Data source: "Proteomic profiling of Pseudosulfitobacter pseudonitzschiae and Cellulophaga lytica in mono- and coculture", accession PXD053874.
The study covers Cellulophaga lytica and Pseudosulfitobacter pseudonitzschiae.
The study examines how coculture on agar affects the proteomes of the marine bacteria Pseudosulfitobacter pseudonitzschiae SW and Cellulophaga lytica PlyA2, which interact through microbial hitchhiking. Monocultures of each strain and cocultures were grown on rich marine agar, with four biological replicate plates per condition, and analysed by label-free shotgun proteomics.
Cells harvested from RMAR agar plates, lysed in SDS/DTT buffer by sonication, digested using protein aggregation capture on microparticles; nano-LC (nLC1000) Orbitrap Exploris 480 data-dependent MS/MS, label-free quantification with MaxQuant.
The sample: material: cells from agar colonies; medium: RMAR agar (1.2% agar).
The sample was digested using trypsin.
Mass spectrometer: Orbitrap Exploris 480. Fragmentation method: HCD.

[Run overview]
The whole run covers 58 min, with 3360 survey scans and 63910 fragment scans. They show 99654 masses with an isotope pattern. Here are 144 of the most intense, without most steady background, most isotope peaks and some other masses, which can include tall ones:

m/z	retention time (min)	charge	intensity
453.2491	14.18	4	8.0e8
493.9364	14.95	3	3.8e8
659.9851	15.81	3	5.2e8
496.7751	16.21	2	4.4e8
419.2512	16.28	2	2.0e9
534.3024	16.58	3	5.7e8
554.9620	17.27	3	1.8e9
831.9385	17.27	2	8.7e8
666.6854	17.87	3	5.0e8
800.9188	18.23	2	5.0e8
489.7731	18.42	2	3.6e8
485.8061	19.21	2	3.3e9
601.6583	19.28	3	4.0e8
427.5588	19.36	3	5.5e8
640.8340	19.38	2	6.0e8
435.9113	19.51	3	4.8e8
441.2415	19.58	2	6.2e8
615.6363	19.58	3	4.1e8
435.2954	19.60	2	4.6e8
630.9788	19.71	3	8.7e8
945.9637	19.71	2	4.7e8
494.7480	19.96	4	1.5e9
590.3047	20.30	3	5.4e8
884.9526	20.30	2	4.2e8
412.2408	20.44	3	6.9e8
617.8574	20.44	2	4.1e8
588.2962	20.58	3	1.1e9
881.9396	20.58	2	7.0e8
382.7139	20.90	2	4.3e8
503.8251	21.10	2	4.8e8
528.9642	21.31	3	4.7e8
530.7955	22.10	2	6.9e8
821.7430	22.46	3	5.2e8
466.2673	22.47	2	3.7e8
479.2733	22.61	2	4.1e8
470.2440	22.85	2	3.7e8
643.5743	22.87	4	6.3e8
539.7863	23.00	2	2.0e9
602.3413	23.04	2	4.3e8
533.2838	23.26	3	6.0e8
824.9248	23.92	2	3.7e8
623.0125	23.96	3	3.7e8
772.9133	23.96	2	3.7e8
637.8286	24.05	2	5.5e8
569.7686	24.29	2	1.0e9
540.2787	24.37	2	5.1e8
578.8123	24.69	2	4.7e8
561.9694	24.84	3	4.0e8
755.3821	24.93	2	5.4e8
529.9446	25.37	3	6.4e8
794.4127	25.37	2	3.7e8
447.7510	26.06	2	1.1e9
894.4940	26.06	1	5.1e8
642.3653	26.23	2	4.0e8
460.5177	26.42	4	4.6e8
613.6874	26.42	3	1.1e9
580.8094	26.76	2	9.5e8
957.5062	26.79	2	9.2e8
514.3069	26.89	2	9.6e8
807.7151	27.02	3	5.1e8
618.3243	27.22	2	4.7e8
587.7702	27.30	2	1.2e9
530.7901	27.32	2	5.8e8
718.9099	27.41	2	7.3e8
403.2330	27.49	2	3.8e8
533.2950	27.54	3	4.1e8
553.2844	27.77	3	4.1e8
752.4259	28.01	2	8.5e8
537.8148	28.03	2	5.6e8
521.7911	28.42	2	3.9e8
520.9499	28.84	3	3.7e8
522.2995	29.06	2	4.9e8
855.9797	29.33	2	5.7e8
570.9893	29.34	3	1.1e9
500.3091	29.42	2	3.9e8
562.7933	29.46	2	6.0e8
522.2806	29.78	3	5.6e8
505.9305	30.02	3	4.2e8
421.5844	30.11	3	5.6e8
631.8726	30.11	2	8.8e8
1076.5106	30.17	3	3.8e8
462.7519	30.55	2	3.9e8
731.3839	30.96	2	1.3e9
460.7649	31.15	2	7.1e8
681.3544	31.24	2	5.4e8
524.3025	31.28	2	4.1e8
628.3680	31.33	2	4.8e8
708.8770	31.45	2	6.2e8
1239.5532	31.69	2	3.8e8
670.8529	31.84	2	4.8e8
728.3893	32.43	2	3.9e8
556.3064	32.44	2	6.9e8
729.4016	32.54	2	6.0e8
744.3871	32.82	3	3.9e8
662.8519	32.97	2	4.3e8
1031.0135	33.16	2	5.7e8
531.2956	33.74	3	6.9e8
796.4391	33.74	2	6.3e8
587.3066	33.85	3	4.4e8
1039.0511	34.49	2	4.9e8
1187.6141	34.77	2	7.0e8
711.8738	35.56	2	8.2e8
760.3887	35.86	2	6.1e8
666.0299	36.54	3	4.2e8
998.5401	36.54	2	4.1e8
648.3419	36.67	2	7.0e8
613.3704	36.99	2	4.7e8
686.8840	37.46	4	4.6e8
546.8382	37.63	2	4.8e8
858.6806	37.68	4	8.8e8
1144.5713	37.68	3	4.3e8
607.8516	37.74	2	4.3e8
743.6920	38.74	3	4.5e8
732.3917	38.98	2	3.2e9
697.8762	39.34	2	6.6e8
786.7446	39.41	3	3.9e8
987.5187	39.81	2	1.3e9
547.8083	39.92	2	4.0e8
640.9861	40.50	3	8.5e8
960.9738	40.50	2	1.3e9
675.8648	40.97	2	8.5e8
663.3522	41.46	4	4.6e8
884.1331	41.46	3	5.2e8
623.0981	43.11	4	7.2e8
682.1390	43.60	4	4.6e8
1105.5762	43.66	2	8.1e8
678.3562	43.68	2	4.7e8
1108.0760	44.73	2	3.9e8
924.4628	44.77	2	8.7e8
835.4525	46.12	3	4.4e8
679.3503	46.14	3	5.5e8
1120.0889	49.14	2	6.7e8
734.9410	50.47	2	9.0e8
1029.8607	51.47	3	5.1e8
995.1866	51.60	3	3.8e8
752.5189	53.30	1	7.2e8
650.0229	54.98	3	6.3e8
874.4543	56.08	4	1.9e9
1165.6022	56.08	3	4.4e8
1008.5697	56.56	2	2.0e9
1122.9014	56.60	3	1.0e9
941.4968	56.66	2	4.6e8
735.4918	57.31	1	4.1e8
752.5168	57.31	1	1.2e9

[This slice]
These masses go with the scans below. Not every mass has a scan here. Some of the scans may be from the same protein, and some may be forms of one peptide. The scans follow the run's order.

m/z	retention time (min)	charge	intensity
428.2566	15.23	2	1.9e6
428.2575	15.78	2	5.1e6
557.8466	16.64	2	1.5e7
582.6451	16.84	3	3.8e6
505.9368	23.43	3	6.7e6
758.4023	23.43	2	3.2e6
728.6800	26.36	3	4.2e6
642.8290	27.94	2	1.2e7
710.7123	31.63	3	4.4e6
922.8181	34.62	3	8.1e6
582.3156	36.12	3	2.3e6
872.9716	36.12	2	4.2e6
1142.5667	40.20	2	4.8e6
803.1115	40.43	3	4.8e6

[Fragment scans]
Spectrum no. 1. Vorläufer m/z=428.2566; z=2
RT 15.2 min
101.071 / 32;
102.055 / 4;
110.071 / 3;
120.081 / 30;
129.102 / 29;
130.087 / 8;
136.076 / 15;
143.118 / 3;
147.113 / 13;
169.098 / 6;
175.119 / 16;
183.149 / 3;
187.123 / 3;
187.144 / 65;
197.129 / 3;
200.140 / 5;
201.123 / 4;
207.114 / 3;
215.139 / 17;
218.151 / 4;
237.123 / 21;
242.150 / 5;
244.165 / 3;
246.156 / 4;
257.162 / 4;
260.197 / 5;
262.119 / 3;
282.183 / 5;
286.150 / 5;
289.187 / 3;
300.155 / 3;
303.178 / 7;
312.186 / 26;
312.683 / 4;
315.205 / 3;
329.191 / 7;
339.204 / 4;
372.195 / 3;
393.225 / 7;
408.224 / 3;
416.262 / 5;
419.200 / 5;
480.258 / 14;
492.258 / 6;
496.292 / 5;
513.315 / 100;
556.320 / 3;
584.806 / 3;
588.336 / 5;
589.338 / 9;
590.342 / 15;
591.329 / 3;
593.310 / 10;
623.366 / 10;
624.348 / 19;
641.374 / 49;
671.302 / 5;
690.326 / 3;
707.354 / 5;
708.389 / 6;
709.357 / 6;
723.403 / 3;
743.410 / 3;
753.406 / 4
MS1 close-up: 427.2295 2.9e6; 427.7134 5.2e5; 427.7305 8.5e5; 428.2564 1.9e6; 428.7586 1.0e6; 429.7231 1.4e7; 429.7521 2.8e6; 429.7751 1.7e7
Likeliest peptide: TLQPLQR
Est. probability: 0.99
Could also be: nothing close
Source protein: Aspartokinase (Celly_1751, F0RBF3)
Identified fragments: 101.071 (imm(Q)) | 175.119 (y1) | 187.144 (a2) | 197.129 (b2-H2O) | 215.139 (b2) | 242.150 (LQ internal) | 257.162 (y4++) | 286.150 (y2-NH3) | 303.178 (y2) | 315.205 (a3) | 339.204 (LQP internal) | 416.262 (y3) | 496.292 (y4-NH3) | 513.315 (y4) | 624.348 (y5-NH3) | 641.374 (y5)

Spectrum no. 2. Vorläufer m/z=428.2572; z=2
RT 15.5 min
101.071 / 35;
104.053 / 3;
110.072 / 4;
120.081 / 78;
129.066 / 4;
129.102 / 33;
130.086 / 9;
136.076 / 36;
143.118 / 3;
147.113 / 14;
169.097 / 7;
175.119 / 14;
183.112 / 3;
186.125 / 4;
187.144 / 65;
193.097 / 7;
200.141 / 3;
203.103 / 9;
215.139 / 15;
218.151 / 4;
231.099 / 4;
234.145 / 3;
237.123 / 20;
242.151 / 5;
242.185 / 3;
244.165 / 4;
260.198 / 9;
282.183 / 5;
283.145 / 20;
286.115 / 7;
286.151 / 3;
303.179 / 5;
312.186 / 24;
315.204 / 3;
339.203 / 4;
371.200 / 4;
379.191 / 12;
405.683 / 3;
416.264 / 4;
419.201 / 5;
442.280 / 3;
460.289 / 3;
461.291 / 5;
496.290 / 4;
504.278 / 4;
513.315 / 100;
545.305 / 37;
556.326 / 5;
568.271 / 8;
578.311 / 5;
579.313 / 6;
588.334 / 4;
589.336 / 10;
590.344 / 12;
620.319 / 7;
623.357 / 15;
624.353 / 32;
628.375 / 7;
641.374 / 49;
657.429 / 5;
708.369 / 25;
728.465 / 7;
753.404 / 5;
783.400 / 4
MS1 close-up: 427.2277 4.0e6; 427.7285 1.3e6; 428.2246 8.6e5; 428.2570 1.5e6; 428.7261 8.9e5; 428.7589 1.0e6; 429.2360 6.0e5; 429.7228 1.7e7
Same precursor as scan 1 and at about the same time. The peaks in common include scan 1's b2, y1, y2, y3, y4 and y5.
Likeliest peptide: TLQPLQR
Est. probability: 0.99
Could also be: nothing close
Source protein: Aspartokinase (Celly_1751, F0RBF3)
Identified fragments: 101.071 (imm(Q)) | 175.119 (y1) | 187.144 (a2) | 215.139 (b2) | 286.151 (y2-NH3) | 303.179 (y2) | 315.204 (a3) | 339.203 (LQP internal) | 416.264 (y3) | 496.290 (y4-NH3) | 513.315 (y4) | 624.353 (y5-NH3) | 641.374 (y5)

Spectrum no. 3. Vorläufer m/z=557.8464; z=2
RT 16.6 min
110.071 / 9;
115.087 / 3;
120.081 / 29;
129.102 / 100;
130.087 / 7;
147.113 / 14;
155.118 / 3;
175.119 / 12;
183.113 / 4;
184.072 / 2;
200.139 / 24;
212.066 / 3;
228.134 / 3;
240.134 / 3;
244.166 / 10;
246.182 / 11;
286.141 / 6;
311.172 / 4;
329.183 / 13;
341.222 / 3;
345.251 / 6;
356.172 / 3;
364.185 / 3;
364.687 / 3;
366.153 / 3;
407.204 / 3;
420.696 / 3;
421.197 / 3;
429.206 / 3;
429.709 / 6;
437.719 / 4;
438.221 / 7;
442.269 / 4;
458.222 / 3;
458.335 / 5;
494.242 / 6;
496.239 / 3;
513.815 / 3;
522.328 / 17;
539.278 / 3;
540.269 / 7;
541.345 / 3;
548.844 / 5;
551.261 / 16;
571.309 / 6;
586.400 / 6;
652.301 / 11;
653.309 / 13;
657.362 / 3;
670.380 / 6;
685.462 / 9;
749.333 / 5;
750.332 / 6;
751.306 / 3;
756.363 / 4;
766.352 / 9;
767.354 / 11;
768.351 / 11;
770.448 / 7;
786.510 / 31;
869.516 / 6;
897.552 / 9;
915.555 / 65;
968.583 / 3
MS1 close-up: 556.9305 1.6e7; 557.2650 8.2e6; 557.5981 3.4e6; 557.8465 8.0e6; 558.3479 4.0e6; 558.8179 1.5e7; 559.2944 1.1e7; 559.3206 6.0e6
Likeliest peptide: AKETVQLVVK
Est. probability: 0.99
Could also be: nothing close
Source protein: Aspartokinase (Celly_1751, F0RBF3)
Identified fragments: 129.102 (y1-H2O) | 130.087 (y1-NH3) | 147.113 (y1) | 183.113 (b2-NH3) | 200.139 (b2) | 228.134 (VQ internal) | 246.182 (y2) | 311.172 (b3-H2O) | 329.183 (b3) | 341.222 (VQL internal) | 345.251 (y3) | 442.269 (TVQL internal) | 458.335 (y4) | 513.815 (y9-NH3++) | 522.328 (y9++) | 548.844 (prec-H2O++) | 586.400 (y5) | 657.362 (b6) | 685.462 (y6) | 770.448 (b7) | 786.510 (y7) | 869.516 (b8) | 897.552 (y8-H2O) | 915.555 (y8) | 968.583 (b9)

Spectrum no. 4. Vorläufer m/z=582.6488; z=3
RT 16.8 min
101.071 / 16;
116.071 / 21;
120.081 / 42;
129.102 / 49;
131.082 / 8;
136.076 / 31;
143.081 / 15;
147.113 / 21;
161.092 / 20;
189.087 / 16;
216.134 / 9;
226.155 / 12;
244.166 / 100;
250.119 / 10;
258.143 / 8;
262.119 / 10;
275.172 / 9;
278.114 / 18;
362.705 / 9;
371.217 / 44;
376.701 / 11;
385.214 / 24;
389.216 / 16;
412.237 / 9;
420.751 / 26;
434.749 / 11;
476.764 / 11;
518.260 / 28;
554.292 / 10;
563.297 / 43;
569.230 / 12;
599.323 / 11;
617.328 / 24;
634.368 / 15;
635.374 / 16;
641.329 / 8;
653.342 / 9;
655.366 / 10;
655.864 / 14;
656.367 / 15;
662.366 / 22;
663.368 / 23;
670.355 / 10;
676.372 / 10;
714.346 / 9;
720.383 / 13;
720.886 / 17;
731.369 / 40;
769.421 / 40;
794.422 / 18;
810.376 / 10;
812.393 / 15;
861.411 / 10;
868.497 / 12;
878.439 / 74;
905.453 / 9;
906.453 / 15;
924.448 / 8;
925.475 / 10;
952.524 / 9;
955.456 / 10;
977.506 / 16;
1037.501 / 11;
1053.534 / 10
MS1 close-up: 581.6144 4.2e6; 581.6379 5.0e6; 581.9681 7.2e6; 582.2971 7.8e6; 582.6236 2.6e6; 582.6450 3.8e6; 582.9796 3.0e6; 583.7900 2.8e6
Likeliest peptide: SKKPDNVVFNVENQK
Est. probability: 0.99
Could also be: nothing close
Source protein: GTP-binding protein (Celly_0729, F0RBU5)
Identified fragments: 101.071 (imm(Q)) | 120.081 (imm(F)) | 129.102 (y1-H2O) | 147.113 (y1) | 216.134 (b2) | 258.143 (y2-NH3) | 275.172 (y2) | 376.701 (b7-NH3++) | 385.214 (b7++) | 389.216 (y3) | 434.749 (b8++) | 518.260 (y4) | 617.328 (y5) | 670.355 (b6) | 714.346 (y6-NH3) | 731.369 (y6) | 769.421 (b7) | 861.411 (y7-NH3) | 868.497 (b8) | 878.439 (y7) | 977.506 (y8)

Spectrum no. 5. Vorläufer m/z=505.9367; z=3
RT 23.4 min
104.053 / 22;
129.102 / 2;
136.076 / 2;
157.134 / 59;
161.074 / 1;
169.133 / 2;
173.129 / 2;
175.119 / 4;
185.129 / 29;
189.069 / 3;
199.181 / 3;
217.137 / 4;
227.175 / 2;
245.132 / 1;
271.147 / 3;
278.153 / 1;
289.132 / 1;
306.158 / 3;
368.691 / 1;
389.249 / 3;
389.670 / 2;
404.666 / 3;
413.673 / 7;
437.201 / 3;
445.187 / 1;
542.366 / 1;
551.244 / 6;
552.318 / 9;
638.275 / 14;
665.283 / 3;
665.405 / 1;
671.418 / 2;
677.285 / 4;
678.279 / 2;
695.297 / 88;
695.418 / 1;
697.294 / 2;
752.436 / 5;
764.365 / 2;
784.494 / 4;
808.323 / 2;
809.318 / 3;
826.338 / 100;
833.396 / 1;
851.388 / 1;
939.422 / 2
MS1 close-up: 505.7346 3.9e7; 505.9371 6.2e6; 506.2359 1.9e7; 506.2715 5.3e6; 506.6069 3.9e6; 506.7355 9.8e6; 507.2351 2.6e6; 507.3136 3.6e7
Likeliest peptide: VNHQEGVSLYTIR
Est. probability: 0.90
Could also be: nothing close
Source protein: Aspartokinase (Celly_1751, F0RBF3)
Identified fragments: 136.076 (imm(Y)) | 175.119 (y1) | 389.249 (y3) | 552.318 (y4) | 665.405 (y5) | 752.436 (y6) | 764.365 (b7) | 833.396 (b8-H2O) | 851.388 (b8)
Looks chimeric with: ALMGSNMMR (2+), giving 185.129 (b2) | 306.158 (y2) | 437.201 (y3) | 551.244 (y4) | 638.275 (y5) | 695.297 (y6) | 826.338 (y7) | 939.422 (y8)

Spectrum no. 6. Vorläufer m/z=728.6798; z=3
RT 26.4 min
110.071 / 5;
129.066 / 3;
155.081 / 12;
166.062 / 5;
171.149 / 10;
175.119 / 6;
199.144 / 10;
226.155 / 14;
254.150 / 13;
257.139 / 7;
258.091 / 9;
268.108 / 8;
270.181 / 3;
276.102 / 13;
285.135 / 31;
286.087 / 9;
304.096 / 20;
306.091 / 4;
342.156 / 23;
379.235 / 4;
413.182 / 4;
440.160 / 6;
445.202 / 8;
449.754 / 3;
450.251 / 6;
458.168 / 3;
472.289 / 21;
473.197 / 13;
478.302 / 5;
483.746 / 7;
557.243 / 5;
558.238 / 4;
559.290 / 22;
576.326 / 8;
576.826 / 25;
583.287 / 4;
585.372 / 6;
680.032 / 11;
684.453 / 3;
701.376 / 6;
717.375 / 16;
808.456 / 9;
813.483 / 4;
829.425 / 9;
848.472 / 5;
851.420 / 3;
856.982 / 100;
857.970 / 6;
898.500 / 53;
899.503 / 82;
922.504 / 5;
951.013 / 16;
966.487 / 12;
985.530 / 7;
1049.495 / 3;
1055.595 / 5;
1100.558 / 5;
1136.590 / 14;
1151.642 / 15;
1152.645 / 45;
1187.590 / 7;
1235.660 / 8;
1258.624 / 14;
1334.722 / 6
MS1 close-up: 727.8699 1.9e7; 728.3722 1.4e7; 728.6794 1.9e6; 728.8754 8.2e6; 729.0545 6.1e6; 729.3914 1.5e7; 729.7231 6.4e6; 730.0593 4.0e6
Likeliest peptide: TSDNYRDAIVDWDKTQEK
Est. probability: 0.60
Could also be: nothing close
Source protein: Aspartokinase (Celly_1751, F0RBF3), if the peptide is right
Identified fragments: 1049.495 (y8)
Looks chimeric with: FHGMPPAIVVGIHQQAQQAR (3+), giving 175.119 (y1) | 285.135 (b2) | 342.156 (b3) | 473.197 (b4) | 829.425 (y7) | 851.420 (b8) | 966.487 (y8) | 1136.590 (y10) | 1235.660 (y11) | 1334.722 (y12)

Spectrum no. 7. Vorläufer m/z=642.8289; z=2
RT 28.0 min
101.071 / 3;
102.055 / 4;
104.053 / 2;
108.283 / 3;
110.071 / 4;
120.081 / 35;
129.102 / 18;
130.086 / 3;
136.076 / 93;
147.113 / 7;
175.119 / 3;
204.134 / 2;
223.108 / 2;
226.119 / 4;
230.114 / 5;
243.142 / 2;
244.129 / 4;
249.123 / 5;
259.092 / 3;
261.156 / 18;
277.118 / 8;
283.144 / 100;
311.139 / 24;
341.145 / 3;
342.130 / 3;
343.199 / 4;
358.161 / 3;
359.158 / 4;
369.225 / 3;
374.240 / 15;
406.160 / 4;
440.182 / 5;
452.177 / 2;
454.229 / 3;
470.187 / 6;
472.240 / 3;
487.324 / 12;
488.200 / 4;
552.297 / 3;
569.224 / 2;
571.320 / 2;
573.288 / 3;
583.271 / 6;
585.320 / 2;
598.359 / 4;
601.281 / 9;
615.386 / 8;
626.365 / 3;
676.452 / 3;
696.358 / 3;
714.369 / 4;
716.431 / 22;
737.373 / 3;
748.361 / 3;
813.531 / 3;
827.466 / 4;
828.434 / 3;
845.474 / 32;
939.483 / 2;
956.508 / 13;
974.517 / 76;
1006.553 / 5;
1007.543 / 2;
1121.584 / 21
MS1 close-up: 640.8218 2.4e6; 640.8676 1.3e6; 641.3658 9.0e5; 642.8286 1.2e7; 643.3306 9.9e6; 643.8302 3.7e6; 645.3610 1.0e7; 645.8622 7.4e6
Likeliest peptide: YFEETQLLNK
Est. probability: 0.99
Could also be: nothing close
Source protein: Aspartokinase (Celly_1751, F0RBF3)
Identified fragments: 101.071 (imm(Q)) | 102.055 (imm(E)) | 120.081 (imm(F)) | 129.102 (y1-H2O) | 130.086 (y1-NH3) | 136.076 (imm(Y)) | 147.113 (y1) | 230.114 (TQ internal) | 244.129 (y2-NH3) | 249.123 (FE-CO internal) | 259.092 (EE internal) | 261.156 (y2) | 277.118 (FE internal) | 283.144 (a2) | 311.139 (b2) | 341.145 (ETQ-H2O internal) | 343.199 (TQL internal) | 359.158 (ETQ internal) | 374.240 (y3) | 406.160 (FEE internal) | 440.182 (b3) | 472.240 (ETQL internal) | 487.324 (y4) | 488.200 (EETQ internal) | 569.224 (b4) | 598.359 (y5-NH3) | 615.386 (y5) | 716.431 (y6) | 827.466 (y7-H2O) | 845.474 (y7) | 956.508 (y8-H2O) | 974.517 (y8) | 1121.584 (y9)

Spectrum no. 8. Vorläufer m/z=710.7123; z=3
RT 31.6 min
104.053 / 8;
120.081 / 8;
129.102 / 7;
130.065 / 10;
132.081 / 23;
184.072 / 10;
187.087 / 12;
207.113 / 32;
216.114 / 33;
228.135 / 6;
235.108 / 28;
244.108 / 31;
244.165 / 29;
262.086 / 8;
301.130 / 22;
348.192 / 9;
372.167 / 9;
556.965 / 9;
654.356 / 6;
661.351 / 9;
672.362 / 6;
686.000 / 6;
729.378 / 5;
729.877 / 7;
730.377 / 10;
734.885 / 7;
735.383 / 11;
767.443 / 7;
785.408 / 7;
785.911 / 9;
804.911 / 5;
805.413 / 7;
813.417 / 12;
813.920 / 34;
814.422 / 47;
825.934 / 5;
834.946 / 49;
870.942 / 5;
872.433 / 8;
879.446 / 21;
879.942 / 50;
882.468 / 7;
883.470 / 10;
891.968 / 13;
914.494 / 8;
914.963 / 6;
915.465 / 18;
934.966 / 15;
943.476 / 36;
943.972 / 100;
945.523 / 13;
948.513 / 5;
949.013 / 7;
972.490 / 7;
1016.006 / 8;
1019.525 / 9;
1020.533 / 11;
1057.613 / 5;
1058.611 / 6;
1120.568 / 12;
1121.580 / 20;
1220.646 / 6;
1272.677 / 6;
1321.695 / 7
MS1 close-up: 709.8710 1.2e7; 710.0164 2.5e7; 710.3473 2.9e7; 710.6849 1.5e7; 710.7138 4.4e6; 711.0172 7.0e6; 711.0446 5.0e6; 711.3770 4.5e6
Likeliest peptide: SFLNPLDAGTTVGKGEGIEPK
Est. probability: 0.99
Could also be: nothing close
Source protein: Aspartokinase (Celly_1751, F0RBF3)
Identified fragments: 120.081 (imm(F)) | 129.102 (y1-H2O) | 207.113 (a2) | 228.135 (LN internal) | 235.108 (b2) | 244.165 (y2) | 348.192 (b3) | 654.356 (b6-H2O) | 672.362 (b6) | 729.378 (y7) | 729.877 (b15++) | 730.377 (b15++ 13C) | 785.408 (b16-H2O++) | 785.911 (b16-H2O++ 13C) | 813.920 (b17-H2O++) | 814.422 (b17-H2O++ 13C) | 825.934 (y17-H2O++) | 834.946 (y17++) | 870.942 (b18-NH3++) | 879.446 (b18++) | 891.968 (y18++) | 914.494 (y9) | 915.465 (b9) | 934.966 (b19-H2O++) | 943.972 (b19++) | 948.513 (y19++) | 949.013 (y19++ 13C) | 1272.677 (y13)
Looks chimeric with: GWGAMGTFTVTHDISKYTR (3+), giving 244.108 (b2) | 301.130 (b3) | 372.167 (b4) | 767.443 (y6) | 882.468 (y7) | 1019.525 (y8) | 1120.568 (y9)

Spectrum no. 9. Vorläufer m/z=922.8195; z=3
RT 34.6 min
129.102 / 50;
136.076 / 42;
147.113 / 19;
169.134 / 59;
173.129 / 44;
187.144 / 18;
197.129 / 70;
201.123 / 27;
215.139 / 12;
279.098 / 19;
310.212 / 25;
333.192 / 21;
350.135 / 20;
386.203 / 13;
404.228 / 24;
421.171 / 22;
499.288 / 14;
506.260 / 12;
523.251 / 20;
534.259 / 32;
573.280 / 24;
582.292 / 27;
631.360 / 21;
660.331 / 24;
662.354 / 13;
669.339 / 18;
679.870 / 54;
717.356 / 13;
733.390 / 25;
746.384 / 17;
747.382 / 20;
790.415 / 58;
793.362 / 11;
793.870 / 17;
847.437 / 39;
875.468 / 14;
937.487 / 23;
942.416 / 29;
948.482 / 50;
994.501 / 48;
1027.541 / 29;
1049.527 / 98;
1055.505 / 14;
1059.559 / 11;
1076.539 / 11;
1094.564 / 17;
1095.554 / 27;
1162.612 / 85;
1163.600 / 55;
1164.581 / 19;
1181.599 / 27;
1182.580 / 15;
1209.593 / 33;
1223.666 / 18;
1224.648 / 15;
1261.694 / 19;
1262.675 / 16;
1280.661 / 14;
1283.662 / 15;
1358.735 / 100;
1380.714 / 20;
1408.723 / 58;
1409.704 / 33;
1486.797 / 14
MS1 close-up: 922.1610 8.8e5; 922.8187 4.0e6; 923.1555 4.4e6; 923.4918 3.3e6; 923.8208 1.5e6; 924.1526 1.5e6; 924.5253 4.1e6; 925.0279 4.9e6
Likeliest peptide: YDAALKPYATSVGAPVITTTDNIAWK
Est. probability: 0.99
Could also be: nothing close
Source protein: GTP-binding protein (Celly_0729, F0RBU5)
Identified fragments: 129.102 (y1-H2O) | 136.076 (imm(Y)) | 147.113 (y1) | 169.134 (PV-CO internal) | 187.144 (IT-CO internal) | 197.129 (PV internal) | 215.139 (IT internal) | 279.098 (b2) | 310.212 (PVI internal) | 333.192 (y2) | 350.135 (b3) | 404.228 (y3) | 421.171 (b4) | 506.260 (a5) | 534.259 (b5) | 582.292 (b11-H2O++) | 631.360 (y5) | 660.331 (b13-H2O++) | 662.354 (b6) | 669.339 (b13++) | 679.870 (y12++) | 746.384 (y6) | 847.437 (y7) | 948.482 (y8) | 1049.527 (y9) | 1059.559 (b21-H2O++) | 1076.539 (b10-H2O) | 1094.564 (b10) | 1162.612 (y10) | 1181.599 (b11) | 1261.694 (y11) | 1280.661 (b12) | 1358.735 (y12) | 1380.714 (a14) | 1408.723 (b14) | 1486.797 (y14)

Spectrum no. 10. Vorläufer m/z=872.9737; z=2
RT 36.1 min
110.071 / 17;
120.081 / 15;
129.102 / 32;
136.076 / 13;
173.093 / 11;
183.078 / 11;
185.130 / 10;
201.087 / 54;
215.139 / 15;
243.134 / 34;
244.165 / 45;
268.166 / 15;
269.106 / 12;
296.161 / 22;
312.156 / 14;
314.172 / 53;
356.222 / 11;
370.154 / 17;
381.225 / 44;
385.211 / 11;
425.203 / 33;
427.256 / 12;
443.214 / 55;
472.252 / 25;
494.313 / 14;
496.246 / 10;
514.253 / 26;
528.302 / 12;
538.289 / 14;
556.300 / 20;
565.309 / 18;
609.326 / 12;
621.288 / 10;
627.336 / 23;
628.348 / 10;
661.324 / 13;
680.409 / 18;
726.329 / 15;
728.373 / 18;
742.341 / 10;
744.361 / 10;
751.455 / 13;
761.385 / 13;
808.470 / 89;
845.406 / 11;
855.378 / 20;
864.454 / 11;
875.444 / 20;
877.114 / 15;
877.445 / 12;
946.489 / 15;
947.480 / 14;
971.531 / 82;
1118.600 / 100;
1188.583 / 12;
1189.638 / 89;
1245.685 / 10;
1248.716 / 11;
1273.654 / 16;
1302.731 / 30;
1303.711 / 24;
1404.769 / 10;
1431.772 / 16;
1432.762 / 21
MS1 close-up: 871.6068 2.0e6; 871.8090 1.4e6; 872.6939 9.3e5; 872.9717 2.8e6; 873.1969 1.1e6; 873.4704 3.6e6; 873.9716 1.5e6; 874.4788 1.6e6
Likeliest peptide: EAIELAFYGASVIHPK
Est. probability: 0.99
Could also be: nothing close
Source protein: Aspartokinase (Celly_1751, F0RBF3)
Identified fragments: 110.071 (imm(H)) | 120.081 (imm(F)) | 129.102 (y1-H2O) | 136.076 (imm(Y)) | 173.093 (a2) | 183.078 (b2-H2O) | 185.130 (AI internal) | 201.087 (b2) | 215.139 (IE-CO internal) | 243.134 (IE internal) | 244.165 (y2) | 296.161 (b3-H2O) | 314.172 (b3) | 356.222 (IEL internal) | 381.225 (y3) | 425.203 (b4-H2O) | 427.256 (AIEL internal) | 443.214 (b4) | 494.313 (y4) | 528.302 (a5) | 538.289 (b5-H2O) | 556.300 (b5) | 609.326 (b6-H2O) | 627.336 (b6) | 680.409 (y6) | 751.455 (y7) | 808.470 (y8) | 864.454 (prec-NH3++) | 971.531 (y9) | 1118.600 (y10) | 1189.638 (y11) | 1302.731 (y12) | 1431.772 (y13)

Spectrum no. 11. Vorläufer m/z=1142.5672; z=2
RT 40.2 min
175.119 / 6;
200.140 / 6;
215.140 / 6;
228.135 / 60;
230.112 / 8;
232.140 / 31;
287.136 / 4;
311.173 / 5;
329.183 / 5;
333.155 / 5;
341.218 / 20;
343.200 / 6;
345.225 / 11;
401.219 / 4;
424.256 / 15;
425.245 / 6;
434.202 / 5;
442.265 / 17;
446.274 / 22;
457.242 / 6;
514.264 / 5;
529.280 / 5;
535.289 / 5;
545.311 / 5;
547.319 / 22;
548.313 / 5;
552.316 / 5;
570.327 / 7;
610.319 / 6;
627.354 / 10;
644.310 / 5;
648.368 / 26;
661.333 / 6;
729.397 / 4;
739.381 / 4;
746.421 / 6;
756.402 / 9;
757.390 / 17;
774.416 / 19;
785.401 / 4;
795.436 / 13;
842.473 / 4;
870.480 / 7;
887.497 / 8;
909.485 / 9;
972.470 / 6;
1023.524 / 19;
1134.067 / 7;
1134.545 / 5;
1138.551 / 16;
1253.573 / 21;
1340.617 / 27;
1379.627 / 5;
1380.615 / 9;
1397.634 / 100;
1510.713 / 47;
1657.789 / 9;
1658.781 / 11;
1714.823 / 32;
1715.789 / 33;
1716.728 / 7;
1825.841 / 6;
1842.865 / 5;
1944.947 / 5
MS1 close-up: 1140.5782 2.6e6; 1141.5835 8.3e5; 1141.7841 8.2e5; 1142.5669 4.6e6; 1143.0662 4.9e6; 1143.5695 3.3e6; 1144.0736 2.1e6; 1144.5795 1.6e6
Likeliest peptide: LNITQGFLGSDDNNFTTTLGR
Est. probability: 0.99
Could also be: nothing close
Source protein: Aspartokinase (Celly_1751, F0RBF3)
Identified fragments: 175.119 (y1) | 200.140 (a2) | 215.140 (IT internal) | 228.135 (b2) | 230.112 (TQ internal) | 232.140 (y2) | 287.136 (TQG internal) | 311.173 (NIT-H2O internal) | 329.183 (NIT internal) | 333.155 (QGF internal) | 341.218 (b3) | 343.200 (ITQ internal) | 345.225 (y3) | 424.256 (b4-H2O) | 425.245 (b4-NH3) | 434.202 (TQGF internal) | 442.265 (b4) | 446.274 (y4) | 457.242 (NITQ internal) | 547.319 (y5) | 552.316 (b5-H2O) | 570.327 (b5) | 610.319 (b6-NH3) | 627.354 (b6) | 648.368 (y6) | 746.421 (a7) | 756.402 (b7-H2O) | 757.390 (b7-NH3) | 774.416 (b7) | 795.436 (y7) | 870.480 (b8-NH3) | 887.497 (b8) | 909.485 (y8) | 972.470 (y18++) | 1023.524 (y9) | 1134.067 (prec-NH3++) | 1138.551 (y10) | 1253.573 (y11) | 1340.617 (y12) | 1379.627 (y13-H2O) | 1380.615 (y13-NH3) | 1397.634 (y13) | 1510.713 (y14) | 1657.789 (y15) | 1658.781 (y15 13C) | 1714.823 (y16) | 1825.841 (y17-NH3) | 1842.865 (y17)

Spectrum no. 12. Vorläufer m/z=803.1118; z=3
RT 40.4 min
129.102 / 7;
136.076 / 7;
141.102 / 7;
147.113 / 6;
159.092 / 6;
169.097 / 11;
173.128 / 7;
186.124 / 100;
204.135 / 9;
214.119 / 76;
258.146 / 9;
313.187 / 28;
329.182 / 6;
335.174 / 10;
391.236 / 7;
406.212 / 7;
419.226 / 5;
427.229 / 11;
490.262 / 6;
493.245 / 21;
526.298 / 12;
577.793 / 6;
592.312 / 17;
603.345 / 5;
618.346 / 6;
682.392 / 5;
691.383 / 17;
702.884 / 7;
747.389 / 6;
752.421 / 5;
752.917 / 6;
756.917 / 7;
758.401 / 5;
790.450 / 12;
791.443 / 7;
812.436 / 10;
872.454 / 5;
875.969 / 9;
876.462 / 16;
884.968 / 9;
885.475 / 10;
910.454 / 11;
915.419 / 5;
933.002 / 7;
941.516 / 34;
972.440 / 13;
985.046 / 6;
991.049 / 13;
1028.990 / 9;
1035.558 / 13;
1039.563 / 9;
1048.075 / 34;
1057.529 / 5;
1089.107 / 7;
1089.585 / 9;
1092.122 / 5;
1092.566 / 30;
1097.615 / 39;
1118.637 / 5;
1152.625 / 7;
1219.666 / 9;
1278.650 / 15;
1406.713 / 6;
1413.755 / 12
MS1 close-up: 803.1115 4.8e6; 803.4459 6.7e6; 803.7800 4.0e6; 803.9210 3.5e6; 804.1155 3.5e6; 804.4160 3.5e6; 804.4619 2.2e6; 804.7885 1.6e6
Likeliest peptide: NVVNVLQQVGHTNTLVVVSAMGK
Est. probability: 0.99
Could also be: nothing close
Source protein: Aspartokinase (Celly_1751, F0RBF3)
Identified fragments: 129.102 (y1-H2O) | 147.113 (y1) | 186.124 (a2) | 204.135 (y2) | 214.119 (b2) | 313.187 (b3) | 335.174 (y3) | 406.212 (y4) | 427.229 (b4) | 493.245 (y5) | 526.298 (b5) | 592.312 (y6) | 691.383 (y7) | 756.917 (y15++) | 790.450 (y8) | 812.436 (y16-NH3++) | 875.969 (y17-H2O++) | 876.462 (y17-NH3++) | 884.968 (y17++) | 885.475 (y17++ 13C) | 933.002 (y18-NH3++) | 941.516 (y18++) | 991.049 (y19++) | 1039.563 (y20-NH3++) | 1048.075 (y20++) | 1097.615 (y21++) | 1118.637 (y11) | 1219.666 (y12) | 1413.755 (y14)
Looks chimeric with: SLGAWGGDFILATGNK (2+), giving 258.146 (b3) | 329.182 (b4) | 419.226 (y4) | 490.262 (y5) | 603.345 (y6) | 1092.566 (y11) | 1278.650 (y12) | 1406.713 (y14)

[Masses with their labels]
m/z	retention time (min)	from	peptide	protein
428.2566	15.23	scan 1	TLQPLQR	Aspartokinase (F0RBF3)
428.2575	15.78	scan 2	TLQPLQR	Aspartokinase (F0RBF3)
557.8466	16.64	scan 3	AKETVQLVVK	Aspartokinase (F0RBF3)
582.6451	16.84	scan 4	SKKPDNVVFNVENQK	GTP-binding protein (F0RBU5)
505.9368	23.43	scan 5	VNHQEGVSLYTIR	Aspartokinase (F0RBF3)
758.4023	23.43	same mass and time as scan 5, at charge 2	VNHQEGVSLYTIR	Aspartokinase (F0RBF3)
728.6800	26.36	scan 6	TSDNYRDAIVDWDKTQEK (uncertain)	Aspartokinase (F0RBF3), if the peptide is right
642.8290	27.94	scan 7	YFEETQLLNK	Aspartokinase (F0RBF3)
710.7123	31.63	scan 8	SFLNPLDAGTTVGKGEGIEPK	Aspartokinase (F0RBF3)
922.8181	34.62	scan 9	YDAALKPYATSVGAPVITTTDNIAWK	GTP-binding protein (F0RBU5)
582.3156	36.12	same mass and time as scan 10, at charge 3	EAIELAFYGASVIHPK	Aspartokinase (F0RBF3)
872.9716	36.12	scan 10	EAIELAFYGASVIHPK	Aspartokinase (F0RBF3)
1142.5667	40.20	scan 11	LNITQGFLGSDDNNFTTTLGR	Aspartokinase (F0RBF3)
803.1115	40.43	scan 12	NVVNVLQQVGHTNTLVVVSAMGK	Aspartokinase (F0RBF3)

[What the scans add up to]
- Scans 1, 2, 3, 5, 7, 8, 10, 11 and 12: 8 peptides of Aspartokinase (Celly_1751, F0RBF3). These scans cover residues 19-41, 177-197, 232-241, 246-268, 277-297, 373-385 and 407-416 of its 416 residues. Scan 6 may belong here too.
- Scans 4 and 9: 2 peptides of GTP-binding protein (Celly_0729, F0RBU5). These scans cover residues 4-44 of its 134 residues.